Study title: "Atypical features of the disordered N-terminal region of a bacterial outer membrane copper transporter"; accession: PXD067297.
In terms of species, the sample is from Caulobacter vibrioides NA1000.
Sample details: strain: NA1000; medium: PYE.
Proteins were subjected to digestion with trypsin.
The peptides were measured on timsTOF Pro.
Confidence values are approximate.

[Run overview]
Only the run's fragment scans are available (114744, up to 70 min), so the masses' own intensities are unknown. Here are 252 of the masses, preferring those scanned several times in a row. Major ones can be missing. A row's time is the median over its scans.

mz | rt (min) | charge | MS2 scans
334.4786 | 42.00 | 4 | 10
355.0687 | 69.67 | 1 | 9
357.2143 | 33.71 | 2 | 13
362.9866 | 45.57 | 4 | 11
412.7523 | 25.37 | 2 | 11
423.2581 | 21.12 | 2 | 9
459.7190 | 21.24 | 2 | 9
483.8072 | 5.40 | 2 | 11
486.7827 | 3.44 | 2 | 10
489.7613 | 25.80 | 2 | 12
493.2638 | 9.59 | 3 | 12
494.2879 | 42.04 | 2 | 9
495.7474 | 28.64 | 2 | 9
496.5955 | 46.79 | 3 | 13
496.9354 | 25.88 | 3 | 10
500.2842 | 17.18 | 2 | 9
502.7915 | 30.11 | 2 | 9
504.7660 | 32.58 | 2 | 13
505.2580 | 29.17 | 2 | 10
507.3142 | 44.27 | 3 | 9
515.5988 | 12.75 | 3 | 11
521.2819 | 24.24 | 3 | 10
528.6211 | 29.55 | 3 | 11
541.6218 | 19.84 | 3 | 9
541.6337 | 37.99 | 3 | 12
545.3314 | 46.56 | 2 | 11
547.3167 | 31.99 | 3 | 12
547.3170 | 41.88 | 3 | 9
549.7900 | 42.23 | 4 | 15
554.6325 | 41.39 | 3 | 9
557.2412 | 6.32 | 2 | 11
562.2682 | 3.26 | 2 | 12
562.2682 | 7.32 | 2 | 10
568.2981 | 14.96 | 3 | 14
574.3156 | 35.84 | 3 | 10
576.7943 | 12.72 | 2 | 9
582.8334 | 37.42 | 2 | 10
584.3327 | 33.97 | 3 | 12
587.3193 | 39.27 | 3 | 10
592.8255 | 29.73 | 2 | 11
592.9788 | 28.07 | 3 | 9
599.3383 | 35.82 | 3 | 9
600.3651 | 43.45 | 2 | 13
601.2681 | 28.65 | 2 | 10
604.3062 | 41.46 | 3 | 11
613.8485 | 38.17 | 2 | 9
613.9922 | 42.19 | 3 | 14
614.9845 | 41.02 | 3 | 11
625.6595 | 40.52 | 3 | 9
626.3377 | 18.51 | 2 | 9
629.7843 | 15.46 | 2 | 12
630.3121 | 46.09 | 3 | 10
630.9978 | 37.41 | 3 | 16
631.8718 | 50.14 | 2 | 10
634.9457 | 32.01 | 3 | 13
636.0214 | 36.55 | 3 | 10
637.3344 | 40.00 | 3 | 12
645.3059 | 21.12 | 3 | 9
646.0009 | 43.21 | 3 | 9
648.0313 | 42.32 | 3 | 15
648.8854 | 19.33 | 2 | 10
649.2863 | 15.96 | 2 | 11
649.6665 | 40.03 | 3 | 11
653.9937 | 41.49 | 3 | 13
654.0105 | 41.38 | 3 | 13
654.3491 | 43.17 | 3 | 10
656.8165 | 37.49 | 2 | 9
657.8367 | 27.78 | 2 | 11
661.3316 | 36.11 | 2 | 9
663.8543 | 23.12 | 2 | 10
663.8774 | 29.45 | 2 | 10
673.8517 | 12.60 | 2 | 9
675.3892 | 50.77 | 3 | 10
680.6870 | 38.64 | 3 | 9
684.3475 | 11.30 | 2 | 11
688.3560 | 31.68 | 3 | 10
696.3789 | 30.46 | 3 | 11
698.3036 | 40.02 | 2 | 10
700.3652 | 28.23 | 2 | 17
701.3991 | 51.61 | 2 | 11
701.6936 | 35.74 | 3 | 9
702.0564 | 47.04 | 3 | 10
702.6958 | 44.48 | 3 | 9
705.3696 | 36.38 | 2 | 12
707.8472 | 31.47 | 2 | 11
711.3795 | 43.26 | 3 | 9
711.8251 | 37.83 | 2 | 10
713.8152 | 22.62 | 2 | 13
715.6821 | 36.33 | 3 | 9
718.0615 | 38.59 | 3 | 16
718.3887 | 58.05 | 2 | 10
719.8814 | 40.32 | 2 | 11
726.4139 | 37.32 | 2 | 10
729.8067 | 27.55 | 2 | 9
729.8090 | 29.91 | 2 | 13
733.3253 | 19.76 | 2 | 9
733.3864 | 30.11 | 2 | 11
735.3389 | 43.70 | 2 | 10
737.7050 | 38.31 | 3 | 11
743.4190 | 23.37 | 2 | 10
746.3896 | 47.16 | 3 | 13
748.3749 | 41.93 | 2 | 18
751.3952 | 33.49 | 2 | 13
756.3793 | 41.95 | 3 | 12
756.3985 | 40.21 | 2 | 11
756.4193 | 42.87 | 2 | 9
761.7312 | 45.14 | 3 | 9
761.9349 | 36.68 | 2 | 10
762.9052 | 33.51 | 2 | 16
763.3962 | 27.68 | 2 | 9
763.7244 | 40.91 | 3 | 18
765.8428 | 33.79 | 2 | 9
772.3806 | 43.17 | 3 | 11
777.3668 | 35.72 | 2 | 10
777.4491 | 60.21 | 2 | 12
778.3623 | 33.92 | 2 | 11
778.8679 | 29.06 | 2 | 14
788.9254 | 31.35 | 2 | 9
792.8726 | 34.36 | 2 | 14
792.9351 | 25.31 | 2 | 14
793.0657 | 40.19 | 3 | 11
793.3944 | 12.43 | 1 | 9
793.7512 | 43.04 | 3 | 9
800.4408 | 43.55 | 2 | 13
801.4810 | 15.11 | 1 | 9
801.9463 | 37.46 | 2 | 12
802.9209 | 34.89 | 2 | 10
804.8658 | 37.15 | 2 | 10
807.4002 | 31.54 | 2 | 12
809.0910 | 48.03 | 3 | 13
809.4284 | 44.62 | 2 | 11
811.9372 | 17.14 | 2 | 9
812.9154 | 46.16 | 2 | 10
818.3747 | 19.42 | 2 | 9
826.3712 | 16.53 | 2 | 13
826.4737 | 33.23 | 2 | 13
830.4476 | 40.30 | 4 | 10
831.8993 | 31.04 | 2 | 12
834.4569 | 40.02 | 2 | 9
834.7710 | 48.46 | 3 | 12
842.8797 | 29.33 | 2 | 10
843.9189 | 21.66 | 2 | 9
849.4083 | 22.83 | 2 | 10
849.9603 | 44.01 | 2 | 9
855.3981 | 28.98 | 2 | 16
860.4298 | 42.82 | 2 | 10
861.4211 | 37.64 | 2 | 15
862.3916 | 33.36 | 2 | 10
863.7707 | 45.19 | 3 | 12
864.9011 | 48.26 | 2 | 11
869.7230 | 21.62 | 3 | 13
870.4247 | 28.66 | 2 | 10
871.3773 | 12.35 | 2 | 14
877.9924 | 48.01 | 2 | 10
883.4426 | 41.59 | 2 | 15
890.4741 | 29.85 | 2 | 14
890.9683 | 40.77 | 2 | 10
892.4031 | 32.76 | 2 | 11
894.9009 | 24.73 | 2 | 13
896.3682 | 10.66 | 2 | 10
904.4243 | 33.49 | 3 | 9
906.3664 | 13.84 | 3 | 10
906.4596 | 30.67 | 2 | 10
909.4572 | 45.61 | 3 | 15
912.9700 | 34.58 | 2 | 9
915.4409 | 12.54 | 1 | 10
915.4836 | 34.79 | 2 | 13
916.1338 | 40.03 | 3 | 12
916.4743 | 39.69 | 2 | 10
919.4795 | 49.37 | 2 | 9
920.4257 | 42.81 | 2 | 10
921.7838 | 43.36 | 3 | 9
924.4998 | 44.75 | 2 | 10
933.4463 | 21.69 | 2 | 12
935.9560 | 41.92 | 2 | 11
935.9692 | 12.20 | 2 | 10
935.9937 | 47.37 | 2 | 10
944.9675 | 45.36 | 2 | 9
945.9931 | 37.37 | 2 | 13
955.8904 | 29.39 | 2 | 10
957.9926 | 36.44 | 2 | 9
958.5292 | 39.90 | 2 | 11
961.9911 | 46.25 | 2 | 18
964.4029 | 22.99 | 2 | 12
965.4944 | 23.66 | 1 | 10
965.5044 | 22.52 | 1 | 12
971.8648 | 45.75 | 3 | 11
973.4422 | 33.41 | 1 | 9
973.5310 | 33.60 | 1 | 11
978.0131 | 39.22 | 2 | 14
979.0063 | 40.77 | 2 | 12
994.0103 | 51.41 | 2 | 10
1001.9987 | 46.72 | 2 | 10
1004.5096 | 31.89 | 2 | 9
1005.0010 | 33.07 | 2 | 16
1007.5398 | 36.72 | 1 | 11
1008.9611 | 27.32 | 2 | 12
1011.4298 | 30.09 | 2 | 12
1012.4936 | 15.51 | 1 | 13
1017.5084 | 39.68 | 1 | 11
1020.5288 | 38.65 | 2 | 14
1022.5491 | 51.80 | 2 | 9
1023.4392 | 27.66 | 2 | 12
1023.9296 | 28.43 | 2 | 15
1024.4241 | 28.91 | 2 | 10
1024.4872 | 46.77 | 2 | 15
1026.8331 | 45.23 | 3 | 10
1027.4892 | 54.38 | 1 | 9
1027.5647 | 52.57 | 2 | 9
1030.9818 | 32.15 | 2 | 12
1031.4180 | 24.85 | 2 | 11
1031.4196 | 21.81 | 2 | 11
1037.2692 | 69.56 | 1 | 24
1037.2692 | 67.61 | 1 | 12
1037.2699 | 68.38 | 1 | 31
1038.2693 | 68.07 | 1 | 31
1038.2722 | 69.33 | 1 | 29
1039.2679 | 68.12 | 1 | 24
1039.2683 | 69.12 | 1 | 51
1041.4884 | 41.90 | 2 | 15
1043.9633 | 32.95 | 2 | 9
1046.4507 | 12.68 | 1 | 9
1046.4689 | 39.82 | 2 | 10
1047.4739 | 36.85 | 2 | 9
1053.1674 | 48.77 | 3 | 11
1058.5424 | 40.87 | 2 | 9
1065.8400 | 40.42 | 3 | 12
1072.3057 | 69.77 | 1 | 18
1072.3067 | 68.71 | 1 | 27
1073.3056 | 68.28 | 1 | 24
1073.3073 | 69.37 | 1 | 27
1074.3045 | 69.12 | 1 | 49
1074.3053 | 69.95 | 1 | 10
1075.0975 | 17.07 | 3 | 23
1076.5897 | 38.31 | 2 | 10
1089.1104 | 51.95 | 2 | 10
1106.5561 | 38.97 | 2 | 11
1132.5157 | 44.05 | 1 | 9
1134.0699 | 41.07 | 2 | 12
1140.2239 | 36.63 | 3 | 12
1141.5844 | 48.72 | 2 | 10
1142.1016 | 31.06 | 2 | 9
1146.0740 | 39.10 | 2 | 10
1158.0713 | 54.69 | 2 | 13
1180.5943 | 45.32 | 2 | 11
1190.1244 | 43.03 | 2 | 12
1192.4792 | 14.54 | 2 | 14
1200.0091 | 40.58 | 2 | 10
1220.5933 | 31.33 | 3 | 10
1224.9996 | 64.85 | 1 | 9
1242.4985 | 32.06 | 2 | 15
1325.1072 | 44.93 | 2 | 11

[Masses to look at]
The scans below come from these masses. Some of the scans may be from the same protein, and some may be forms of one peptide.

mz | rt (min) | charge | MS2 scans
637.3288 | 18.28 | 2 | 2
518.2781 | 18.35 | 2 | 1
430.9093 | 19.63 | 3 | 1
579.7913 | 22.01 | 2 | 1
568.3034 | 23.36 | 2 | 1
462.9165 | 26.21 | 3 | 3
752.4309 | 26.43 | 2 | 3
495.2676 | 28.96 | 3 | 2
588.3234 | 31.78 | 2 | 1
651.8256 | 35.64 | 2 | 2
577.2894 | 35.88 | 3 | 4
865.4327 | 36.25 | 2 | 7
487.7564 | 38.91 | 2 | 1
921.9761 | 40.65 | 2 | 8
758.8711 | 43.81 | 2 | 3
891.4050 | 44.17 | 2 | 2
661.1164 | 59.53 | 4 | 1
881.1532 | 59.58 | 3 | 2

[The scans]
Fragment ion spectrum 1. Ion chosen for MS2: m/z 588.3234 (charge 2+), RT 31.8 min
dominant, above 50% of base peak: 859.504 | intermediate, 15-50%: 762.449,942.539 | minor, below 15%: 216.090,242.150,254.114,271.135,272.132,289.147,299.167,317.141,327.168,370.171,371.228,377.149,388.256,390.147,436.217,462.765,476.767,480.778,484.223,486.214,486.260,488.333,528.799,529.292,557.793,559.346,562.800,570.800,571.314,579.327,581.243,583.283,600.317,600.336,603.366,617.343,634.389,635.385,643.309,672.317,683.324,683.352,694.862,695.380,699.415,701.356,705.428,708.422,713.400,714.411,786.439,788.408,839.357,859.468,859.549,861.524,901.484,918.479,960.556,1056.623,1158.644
What each peak is:
ion	m/z
internal-QL	242.150
a3	289.147
b3	317.141
internal-TPGA	327.168
internal-NTPG	370.171
y3-NH3	371.228
y3	388.256
y9^2	480.778
y10-H2O^2	528.799
y10-NH3^2	529.292
parent-H2O^2	579.327
internal-PGAFVQ	600.317
y5	634.389
y6	705.428
y7	762.449
b8	788.408
y8	859.504
y9-H2O	942.539
y9	960.556
Likeliest peptide: TNTPGAFVQLK, very high

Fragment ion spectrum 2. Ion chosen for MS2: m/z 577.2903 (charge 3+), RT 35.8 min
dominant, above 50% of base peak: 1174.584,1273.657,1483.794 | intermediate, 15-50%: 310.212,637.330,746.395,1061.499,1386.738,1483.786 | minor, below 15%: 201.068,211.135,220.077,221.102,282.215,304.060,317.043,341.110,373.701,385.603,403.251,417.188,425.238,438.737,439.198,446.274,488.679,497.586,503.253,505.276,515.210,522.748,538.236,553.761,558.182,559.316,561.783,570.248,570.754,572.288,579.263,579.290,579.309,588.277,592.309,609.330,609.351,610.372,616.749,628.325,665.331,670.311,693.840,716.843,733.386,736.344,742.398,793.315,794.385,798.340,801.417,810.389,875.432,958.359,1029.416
What each peak is:
ion	m/z
internal-PLV	310.212
y6^2	373.701
internal-DPLV	425.238
b4-H2O	439.198
y4	446.274
y5-NH3	592.309
y5	609.330
y11-H2O^2	628.325
y11^2	637.330
y13-H2O^2	733.386
y13^2	742.398
y6	746.395
y7	875.432
y9	1061.499
y10	1174.584
y11	1273.657
y12	1386.738
y13	1483.794
Likeliest peptide: MDPLVIGEEHYTVAR, very high

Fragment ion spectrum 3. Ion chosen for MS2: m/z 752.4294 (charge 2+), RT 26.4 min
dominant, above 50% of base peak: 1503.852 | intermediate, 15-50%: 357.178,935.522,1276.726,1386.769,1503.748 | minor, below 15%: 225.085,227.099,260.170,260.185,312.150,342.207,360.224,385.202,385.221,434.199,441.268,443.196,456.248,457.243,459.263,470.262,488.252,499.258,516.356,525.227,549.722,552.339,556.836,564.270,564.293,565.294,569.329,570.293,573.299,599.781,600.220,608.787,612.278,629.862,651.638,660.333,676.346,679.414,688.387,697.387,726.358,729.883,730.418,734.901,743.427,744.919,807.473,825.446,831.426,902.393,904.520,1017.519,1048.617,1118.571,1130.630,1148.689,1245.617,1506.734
What each peak is:
ion	m/z
b3	357.178
b4	456.248
internal-QEVL	470.262
y4	516.356
b5	569.329
y10-H2O^2	629.862
y5	679.414
b6	697.387
parent-H2O^2	743.427
y6	807.473
b7	825.446
y7	935.522
y8	1048.617
y10	1276.726
y11-H2O	1386.769
parent	1503.852
Likeliest peptide: VQEVLQQYK[Carbamidomethyl]ALK, moderate

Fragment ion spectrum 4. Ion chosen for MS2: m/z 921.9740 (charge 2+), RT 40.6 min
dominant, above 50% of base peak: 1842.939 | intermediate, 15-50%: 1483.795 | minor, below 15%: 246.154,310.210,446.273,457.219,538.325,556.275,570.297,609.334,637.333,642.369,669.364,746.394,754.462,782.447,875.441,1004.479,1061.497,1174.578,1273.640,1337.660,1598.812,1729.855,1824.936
Compared with scan 2, this peptide measures about 113.08 Da heavier. Shared peaks include that scan's y5, y6, y7, y9, y10, y11, y11^2 and y13.
What each peak is:
ion	m/z
y2	246.154
internal-PLV	310.210
y4	446.273
b4	457.219
b5	570.297
y5	609.334
y11^2	637.333
b6	669.364
y6	746.394
b7	782.447
y7	875.441
y8	1004.479
y9	1061.497
y10	1174.578
y11	1273.640
y13	1483.795
y14	1598.812
y15	1729.855
parent	1842.939
Likeliest peptide: IMDPLVIGEEHYTVAR, very high

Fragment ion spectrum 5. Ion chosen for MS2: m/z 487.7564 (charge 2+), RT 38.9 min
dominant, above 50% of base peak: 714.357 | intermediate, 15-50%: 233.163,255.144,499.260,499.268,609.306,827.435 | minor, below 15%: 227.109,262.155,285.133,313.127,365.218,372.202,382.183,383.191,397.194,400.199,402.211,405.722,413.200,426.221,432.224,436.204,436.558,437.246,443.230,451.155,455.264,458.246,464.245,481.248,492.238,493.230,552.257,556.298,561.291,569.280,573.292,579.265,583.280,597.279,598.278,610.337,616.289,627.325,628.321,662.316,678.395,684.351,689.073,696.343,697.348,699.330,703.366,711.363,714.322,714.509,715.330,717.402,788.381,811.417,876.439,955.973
What each peak is:
ion	m/z
a2	233.163
y2	255.144
internal-FH	285.133
internal-PFH	382.183
y3	402.211
b4-H2O	458.246
y4	499.268
b5	573.292
y5	627.325
y6-H2O	696.343
y6	714.357
y7	827.435
Likeliest peptide: FLSQPFHV, very high

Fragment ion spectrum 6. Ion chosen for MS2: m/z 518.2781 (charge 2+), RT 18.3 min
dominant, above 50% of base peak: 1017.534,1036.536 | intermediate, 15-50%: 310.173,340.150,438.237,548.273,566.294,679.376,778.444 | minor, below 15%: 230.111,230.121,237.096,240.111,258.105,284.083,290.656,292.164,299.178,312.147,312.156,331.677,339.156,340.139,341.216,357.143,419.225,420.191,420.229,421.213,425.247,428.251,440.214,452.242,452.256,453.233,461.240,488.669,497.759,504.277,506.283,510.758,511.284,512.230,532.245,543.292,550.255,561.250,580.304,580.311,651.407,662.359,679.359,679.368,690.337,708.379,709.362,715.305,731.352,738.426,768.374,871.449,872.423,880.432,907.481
What each peak is:
ion	m/z
a2	230.111
b2	258.105
y2-H2O	292.164
y2	310.173
y5-NH3^2	331.677
b3-NH3	340.150
internal-VLQ	341.216
y3-NH3	421.213
y3	438.237
b4-H2O	452.256
b4-NH3	453.233
y4	566.294
b5-H2O	580.311
y5-NH3	662.359
y5	679.376
b6-H2O	708.379
b6-NH3	709.362
y6	778.444
b7-NH3	872.423
y7	907.481
Likeliest peptide: QEVLQQYK, very high

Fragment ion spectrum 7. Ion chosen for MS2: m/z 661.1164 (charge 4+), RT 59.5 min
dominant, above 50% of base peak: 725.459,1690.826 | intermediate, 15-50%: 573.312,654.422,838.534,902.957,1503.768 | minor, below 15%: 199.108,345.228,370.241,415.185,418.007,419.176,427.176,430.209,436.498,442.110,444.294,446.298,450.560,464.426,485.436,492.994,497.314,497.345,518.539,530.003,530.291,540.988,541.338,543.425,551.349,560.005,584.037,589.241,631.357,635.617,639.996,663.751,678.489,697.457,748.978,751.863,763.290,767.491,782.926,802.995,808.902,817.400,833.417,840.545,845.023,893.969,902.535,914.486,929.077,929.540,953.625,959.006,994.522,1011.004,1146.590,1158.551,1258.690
What each peak is:
ion	m/z
y3	345.228
y4	444.294
b5	541.338
y10^2	573.312
b6	654.422
a7	697.457
b7	725.459
y14-NH3^2	808.902
y14^2	817.400
b8	838.534
y8	929.540
y17^2	959.006
y18^2	994.522
y11	1258.690
y15	1690.826
Likeliest peptide: ALKDIIAILGMDELSEEDKLVVAR, high

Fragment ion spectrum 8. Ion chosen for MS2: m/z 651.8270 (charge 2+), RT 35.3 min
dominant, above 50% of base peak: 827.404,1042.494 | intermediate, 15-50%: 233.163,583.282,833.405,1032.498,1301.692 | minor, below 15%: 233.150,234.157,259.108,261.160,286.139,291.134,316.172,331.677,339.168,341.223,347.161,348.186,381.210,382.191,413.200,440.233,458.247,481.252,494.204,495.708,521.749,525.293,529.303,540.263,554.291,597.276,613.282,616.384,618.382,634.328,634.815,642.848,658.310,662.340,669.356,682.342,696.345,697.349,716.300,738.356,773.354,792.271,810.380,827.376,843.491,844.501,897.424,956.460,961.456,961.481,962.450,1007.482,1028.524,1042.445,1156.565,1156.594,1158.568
Compared with scan 5, the neutral mass is about 328.14 Da heavier. Shifted by that mass: scan 5's y2 to 583.282 (y5 here), y4 to 827.404 (y7 here), y6 to 1042.494 (y9 here).
What each peak is:
ion	m/z
a2	233.163
b2	261.160
b3	348.186
internal-PFHV	481.252
y9^2	521.749
y5	583.282
y7-NH3	810.380
y7	827.404
y9	1042.494
b10	1156.565
Likeliest peptide: FLSQPFHVAEQ, very high

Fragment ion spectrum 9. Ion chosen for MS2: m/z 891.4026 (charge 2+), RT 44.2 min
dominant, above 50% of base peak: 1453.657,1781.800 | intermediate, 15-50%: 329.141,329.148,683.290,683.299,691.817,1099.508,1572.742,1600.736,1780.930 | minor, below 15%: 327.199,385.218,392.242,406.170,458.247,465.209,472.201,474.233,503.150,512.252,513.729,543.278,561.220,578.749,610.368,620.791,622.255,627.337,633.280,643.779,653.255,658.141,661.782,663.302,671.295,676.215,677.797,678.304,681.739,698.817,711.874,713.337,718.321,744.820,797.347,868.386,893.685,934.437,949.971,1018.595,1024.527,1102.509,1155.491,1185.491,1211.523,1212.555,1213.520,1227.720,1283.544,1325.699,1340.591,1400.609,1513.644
What each peak is:
ion	m/z
y2	329.148
y11-H2O^2	661.782
b12^2	663.302
y6	683.299
b13^2	691.817
b14-H2O^2	718.321
y14-H2O^2	797.347
b10	1099.508
y10	1211.523
y11	1340.591
b14	1453.657
b15	1600.736
parent	1781.800
Likeliest peptide: GIVDGEYDHLPEGAFY, high

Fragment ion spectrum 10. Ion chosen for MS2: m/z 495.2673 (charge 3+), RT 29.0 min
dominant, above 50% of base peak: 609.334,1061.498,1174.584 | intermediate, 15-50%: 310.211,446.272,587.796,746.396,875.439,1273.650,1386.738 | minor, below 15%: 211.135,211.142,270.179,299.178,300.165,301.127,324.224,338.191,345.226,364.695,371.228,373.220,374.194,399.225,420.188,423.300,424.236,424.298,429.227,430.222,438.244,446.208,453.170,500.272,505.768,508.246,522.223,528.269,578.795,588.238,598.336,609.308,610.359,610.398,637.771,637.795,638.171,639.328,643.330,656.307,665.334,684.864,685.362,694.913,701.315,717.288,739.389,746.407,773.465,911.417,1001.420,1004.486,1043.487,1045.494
Against scan 2, the neutral mass is about 246.07 Da lighter. Shared peaks include scan 2's y4, y5, y6, y7, y9, y10, y11 and y12.
What each peak is:
ion	m/z
b2	211.142
internal-VIG	270.179
internal-HY	301.127
b3	310.211
y3	345.226
y6-H2O^2	364.695
internal-VIGE	399.225
b4	423.300
b8-H2O^2	429.227
y4	446.272
internal-GEEH	453.170
y10-H2O^2	578.795
y10^2	587.796
y5	609.334
y12-H2O^2	684.864
y12-NH3^2	685.362
y6	746.396
y7	875.439
y8	1004.486
y9-H2O	1043.487
y9	1061.498
y10	1174.584
y11	1273.650
y12	1386.738
Likeliest peptide: PLVIGEEHYTVAR, very high

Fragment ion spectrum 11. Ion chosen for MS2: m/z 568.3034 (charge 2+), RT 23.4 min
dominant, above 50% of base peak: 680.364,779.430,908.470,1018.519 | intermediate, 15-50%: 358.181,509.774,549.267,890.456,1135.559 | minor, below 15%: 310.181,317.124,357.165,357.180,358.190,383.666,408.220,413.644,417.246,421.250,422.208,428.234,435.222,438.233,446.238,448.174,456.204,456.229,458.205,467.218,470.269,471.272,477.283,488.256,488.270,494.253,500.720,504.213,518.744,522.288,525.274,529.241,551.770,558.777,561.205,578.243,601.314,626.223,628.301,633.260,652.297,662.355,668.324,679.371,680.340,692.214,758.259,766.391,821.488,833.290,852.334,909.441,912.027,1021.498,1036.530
Against scan 6, this peptide measures about 100.05 Da heavier. Shared peaks include scan 6's y2 and y3. Moved by the same mass: scan 6's y5 to 779.430 (y6 here).
What each peak is:
ion	m/z
y2	310.181
b3	357.180
y3	438.233
y8-H2O^2	509.774
y4-H2O	549.267
y5	680.364
y6	779.430
y7-H2O	890.456
y7	908.470
y8-H2O	1018.519
y8	1036.530
Likeliest peptide: VQEVLQ[Deamidated]QYK, high / VQEVLQQ[Deamidated]YK, very low

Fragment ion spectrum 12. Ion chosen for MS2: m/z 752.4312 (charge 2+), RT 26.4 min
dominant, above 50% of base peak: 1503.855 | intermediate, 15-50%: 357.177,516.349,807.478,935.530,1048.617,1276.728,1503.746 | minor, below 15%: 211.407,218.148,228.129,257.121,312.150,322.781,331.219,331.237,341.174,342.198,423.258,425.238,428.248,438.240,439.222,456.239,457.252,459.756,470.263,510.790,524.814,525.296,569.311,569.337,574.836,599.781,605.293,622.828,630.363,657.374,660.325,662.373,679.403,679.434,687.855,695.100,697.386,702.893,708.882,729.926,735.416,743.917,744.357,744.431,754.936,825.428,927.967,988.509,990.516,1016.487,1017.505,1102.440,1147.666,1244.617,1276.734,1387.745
Against scan 11, this peptide measures about 368.26 Da heavier. Recurring here: scan 11's b3. Shifted by that mass: scan 11's y5 to 1048.617 (y8 here), y6 to 1147.666 (y9 here), y7 to 1276.728 (y10 here).
What each peak is:
ion	m/z
y3	331.237
b3	357.177
a4	428.248
b4-H2O	438.240
b4-NH3	439.222
b4	456.239
y7-NH3^2	459.756
internal-QEVL	470.263
y4	516.349
y8^2	524.814
b5	569.337
b10^2	622.828
y10-NH3^2	630.363
y5	679.403
b6	697.386
y11^2	702.893
parent-NH3^2	743.917
y6	807.478
y7	935.530
b8	988.509
y8	1048.617
y9	1147.666
y10	1276.728
y11-NH3	1387.745
parent	1503.855
Likeliest peptide: VQEVLQQYK[Carbamidomethyl]ALK, high

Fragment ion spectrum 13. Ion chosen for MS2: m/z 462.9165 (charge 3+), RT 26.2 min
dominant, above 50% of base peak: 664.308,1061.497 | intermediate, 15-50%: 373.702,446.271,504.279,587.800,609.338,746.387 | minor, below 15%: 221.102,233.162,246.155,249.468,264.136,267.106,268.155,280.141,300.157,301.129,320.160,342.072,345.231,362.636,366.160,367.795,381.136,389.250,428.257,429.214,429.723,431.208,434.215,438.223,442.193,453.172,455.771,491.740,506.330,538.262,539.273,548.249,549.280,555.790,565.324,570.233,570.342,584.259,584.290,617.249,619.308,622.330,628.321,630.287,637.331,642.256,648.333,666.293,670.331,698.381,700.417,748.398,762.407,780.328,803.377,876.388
Against scan 10, the neutral mass is about 97.05 Da lighter. The peaks in common include scan 10's y3, y4, y5, y6, y9 and y10^2.
What each peak is:
ion	m/z
y2	246.155
internal-IGE	300.157
internal-HY	301.129
y3	345.231
y6^2	373.702
y4-H2O	428.257
y7-H2O^2	429.214
y7^2	438.223
y4	446.271
internal-GEEH	453.172
y10^2	587.800
y5	609.338
y11-H2O^2	628.321
y11^2	637.331
y6	746.387
y9	1061.497
Likeliest peptide: LVIGEEHYTVAR, very high

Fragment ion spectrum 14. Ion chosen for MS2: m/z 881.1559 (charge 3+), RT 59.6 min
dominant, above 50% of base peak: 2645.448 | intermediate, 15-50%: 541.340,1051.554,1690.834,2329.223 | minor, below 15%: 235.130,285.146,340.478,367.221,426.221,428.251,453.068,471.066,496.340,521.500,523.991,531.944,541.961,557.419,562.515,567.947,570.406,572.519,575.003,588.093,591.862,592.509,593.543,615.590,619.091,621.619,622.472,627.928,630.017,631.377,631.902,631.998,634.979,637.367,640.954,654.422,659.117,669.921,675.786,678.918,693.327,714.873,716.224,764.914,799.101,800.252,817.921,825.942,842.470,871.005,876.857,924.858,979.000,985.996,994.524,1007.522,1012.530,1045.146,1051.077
The same neutral mass as scan 7, in a different charge state and at about the same time. The peaks in common include scan 7's b5, b6, y15 and y18^2.
What each peak is:
ion	m/z
b4	428.251
b5	541.340
b6	654.422
b18^2	979.000
y18^2	994.524
y19^2	1051.077
y15	1690.834
y21	2329.223
Likeliest peptide: ALKDIIAILGMDELSEEDKLVVAR, high

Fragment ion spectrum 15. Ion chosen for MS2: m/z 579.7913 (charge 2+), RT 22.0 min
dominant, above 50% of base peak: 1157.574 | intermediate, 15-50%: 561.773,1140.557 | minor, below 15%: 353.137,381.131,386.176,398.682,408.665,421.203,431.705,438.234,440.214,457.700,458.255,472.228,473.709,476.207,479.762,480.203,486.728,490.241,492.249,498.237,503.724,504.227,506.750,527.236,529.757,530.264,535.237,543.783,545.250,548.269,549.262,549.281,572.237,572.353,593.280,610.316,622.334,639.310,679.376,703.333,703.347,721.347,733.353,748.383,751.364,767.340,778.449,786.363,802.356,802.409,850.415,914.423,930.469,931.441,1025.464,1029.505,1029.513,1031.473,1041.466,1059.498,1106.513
Against scan 11, the neutral mass is about 22.98 Da heavier. Shared peaks include that scan's y3. Shifted by that mass: that scan's y7 to 931.441, y8 to 1059.498.
What each peak is:
ion	m/z
a3	353.137
b3	381.131
y3-NH3	421.203
y3	438.234
b4	480.203
y8^2	530.264
y4-NH3	549.262
b5	593.280
y5	679.376
b6-H2O	703.333
b6	721.347
y6	778.449
y7-NH3	914.423
y7	931.441
y8	1059.498
Likeliest peptide: VQEVLQQYK with an aluminium ion in place of three protons (+23.958 Da); the site is not settled, high

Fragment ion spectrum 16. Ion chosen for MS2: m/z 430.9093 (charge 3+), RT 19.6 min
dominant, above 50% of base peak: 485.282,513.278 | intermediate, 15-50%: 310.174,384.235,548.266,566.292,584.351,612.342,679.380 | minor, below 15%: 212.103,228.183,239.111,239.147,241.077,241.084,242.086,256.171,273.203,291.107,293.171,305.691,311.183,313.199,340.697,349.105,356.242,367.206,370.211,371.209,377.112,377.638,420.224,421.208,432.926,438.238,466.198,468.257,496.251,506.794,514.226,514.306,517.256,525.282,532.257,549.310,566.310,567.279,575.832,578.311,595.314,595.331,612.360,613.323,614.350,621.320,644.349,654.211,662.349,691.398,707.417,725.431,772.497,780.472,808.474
Against scan 6, this peptide measures about 255.16 Da heavier. Recurring here: that scan's y2, y3, y4 and y5. Moved by the same mass: scan 6's b2 to 513.278 (b4 here).
What each peak is:
ion	m/z
a2	228.183
b2-NH3	239.147
y2	310.174
a3	356.242
b3-NH3	367.206
internal-LQQ	370.211
b3	384.235
y3-H2O	420.224
y3-NH3	421.208
y3	438.238
a4	485.282
b4-NH3	496.251
b4	513.278
y4	566.292
a5	584.351
b5-NH3	595.314
b5	612.342
y5-NH3	662.349
y5	679.380
b6-H2O	707.417
b6	725.431
Likeliest peptide: RVQEVLQQYK, very high

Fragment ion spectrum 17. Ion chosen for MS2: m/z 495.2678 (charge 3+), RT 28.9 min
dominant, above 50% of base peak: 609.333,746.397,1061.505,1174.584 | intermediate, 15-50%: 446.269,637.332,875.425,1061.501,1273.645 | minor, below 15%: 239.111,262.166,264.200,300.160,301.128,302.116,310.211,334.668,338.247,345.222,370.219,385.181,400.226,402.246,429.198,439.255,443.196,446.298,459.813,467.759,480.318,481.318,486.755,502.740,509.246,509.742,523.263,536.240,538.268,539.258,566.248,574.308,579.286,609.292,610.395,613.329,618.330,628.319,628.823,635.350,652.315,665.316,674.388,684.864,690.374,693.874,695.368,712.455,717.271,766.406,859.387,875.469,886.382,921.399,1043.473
The same precursor as scan 10 and at about the same time. Recurring here: that scan's y3, y4, y5, y6, y7, y9, y10 and y11.
What each peak is:
ion	m/z
internal-HY	301.128
b3	310.211
y3	345.222
internal-IGEE	429.198
y4	446.269
b5	480.318
y8^2	502.740
y10-NH3^2	579.286
y5	609.333
y11-H2O^2	628.319
y11-NH3^2	628.823
y11^2	637.332
y12-H2O^2	684.864
y12^2	693.874
y6	746.397
y7	875.425
b8	875.469
y9-H2O	1043.473
y9	1061.501
y10	1174.584
y11	1273.645
Likeliest peptide: PLVIGEEHYTVAR, very high

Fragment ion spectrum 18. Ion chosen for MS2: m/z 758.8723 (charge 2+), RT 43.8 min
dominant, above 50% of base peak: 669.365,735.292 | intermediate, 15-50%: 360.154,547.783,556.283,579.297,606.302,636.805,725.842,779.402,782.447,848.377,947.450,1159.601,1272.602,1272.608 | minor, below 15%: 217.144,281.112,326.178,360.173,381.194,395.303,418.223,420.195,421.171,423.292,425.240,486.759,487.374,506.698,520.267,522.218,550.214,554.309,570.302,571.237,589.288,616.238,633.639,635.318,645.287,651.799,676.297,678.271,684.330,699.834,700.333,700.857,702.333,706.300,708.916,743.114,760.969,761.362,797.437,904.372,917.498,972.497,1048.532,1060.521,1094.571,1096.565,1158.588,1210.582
Relative to scan 4, the neutral mass is about 326.20 Da lighter. The peaks in common include scan 4's b5, b6 and b7. Moved by the same mass: that scan's y6 to 420.195 (y3 here), y8 to 678.271 (y5 here), y9 to 735.292 (y6 here), y10 to 848.377 (y7 here), y11 to 947.450 (y8 here).
What each peak is:
ion	m/z
b3	360.154
y3	420.195
internal-DPLV	425.240
b5	570.302
y10^2	579.297
y11^2	636.805
b6	669.365
y5	678.271
y12^2	702.333
y6	735.292
b7	782.447
y7	848.377
y8	947.450
y9	1060.521
y11	1272.608
Likeliest peptide: IMDPLVIGEEHYT, very high

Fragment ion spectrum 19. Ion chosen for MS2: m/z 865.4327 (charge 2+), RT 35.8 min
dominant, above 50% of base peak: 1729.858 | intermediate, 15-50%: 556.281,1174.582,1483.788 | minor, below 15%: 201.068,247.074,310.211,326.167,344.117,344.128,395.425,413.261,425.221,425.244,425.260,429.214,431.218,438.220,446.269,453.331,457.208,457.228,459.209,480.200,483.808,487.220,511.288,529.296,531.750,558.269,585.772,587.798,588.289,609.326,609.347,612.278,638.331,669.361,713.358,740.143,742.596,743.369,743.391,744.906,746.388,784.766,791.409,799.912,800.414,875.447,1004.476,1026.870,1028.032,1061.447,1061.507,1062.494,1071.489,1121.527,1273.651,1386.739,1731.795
Same neutral mass as scan 2, at another charge and at about the same time. Recurring here: that scan's y5, y6, y7, y9, y10, y11, y12 and y13.
What each peak is:
ion	m/z
b2	247.074
internal-PLV	310.211
b3	344.128
y7-H2O^2	429.214
y7^2	438.220
y4	446.269
b4	457.208
b5	556.281
y10^2	587.798
y5	609.326
b6	669.361
y6	746.388
y14-NH3^2	791.409
y14^2	799.912
y7	875.447
y8	1004.476
y9	1061.507
b10	1121.527
y10	1174.582
y11	1273.651
y12	1386.739
y13	1483.788
parent	1729.858
Likeliest peptide: MDPLVIGEEHYTVAR, very high

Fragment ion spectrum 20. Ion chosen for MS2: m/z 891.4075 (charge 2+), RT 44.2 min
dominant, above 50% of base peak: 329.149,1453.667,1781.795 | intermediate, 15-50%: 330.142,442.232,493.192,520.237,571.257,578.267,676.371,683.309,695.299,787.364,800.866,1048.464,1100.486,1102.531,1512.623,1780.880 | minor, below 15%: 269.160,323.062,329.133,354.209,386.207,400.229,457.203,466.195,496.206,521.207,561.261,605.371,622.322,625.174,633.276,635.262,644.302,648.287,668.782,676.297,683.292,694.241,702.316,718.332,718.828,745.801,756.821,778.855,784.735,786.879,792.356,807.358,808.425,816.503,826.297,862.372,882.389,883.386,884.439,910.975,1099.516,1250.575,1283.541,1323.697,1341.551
Same precursor as scan 9 and at about the same time. Shared peaks include that scan's b10, b14, y2 and y6.
What each peak is:
ion	m/z
y2	329.149
b5	442.232
y4	457.203
y6	683.309
b14-H2O^2	718.332
b14-H2O^2 M+1	718.828
y13^2	756.821
b15^2	800.866
parent-H2O^2	882.389
y9	1048.464
b10	1099.516
b14	1453.667
y13	1512.623
parent	1781.795
Likeliest peptide: GIVDGEYDHLPEGAFY, moderate

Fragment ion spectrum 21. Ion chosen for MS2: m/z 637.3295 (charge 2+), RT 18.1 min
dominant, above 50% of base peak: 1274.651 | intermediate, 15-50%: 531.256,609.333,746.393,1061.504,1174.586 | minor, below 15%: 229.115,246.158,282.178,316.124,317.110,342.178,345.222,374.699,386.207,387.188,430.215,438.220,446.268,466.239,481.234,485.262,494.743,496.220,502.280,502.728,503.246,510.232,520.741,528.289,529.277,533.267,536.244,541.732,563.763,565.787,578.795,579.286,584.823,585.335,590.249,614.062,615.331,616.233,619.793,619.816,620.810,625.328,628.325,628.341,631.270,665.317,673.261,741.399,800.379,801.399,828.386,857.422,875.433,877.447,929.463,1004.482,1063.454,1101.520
Relative to scan 13, this peptide measures about 113.08 Da lighter. Shared peaks include scan 13's y2, y3, y4, y5, y6, y7^2 and y9. Shifted by that mass, divided by the ion's charge: that scan's y10^2 to 531.256 (y9^2 here).
What each peak is:
ion	m/z
y2	246.158
y3	345.222
y7^2	438.220
y4	446.268
y9^2	531.256
y10-H2O^2	578.795
y10-NH3^2	579.286
y5	609.333
parent-H2O^2	628.325
b6	665.317
y6	746.393
b7	828.386
y7-H2O	857.422
y7	875.433
y8	1004.482
y9	1061.504
y10	1174.586
Likeliest peptide: VIGEEHYTVAR, very high

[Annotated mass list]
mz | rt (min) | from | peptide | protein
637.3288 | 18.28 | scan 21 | VIGEEHYTVAR | atpD
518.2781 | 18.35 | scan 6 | QEVLQQYK | atpD
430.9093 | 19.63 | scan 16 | RVQEVLQQYK | atpD
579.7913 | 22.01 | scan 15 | VQEVLQQYK and an aluminium ion in place of three protons (+23.958 Da), position not fixed by the fragments | atpD
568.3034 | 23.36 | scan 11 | VQEVLQ[Deamidated]QYK (site uncertain) | atpD
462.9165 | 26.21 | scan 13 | LVIGEEHYTVAR | atpD
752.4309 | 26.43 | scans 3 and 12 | VQEVLQQYK[Carbamidomethyl]ALK | atpD
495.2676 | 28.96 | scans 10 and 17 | PLVIGEEHYTVAR | atpD
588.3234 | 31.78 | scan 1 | TNTPGAFVQLK | atpD
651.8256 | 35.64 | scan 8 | FLSQPFHVAEQ | atpD
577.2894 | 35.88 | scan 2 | MDPLVIGEEHYTVAR | atpD
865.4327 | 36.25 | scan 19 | MDPLVIGEEHYTVAR | atpD
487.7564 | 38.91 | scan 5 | FLSQPFHV | atpD
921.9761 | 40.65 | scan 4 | IMDPLVIGEEHYTVAR | atpD
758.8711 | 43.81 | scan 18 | IMDPLVIGEEHYT | atpD
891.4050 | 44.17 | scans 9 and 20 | GIVDGEYDHLPEGAFY | atpD
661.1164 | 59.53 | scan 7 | ALKDIIAILGMDELSEEDKLVVAR | atpD
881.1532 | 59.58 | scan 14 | ALKDIIAILGMDELSEEDKLVVAR | atpD

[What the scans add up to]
- Scans 1, 2, 4, 5, 6, 7, 8, 9, 10, 11, 12, 13, 14, 15, 16, 17, 18, 19 and 21: 15 peptides of ATP synthase subunit beta (atpD, Q9A2V9). These scans cover residues 419-468, 475-485, 487-497 and 505-520 of its 539 residues. Scans 3 and 20 may belong here too.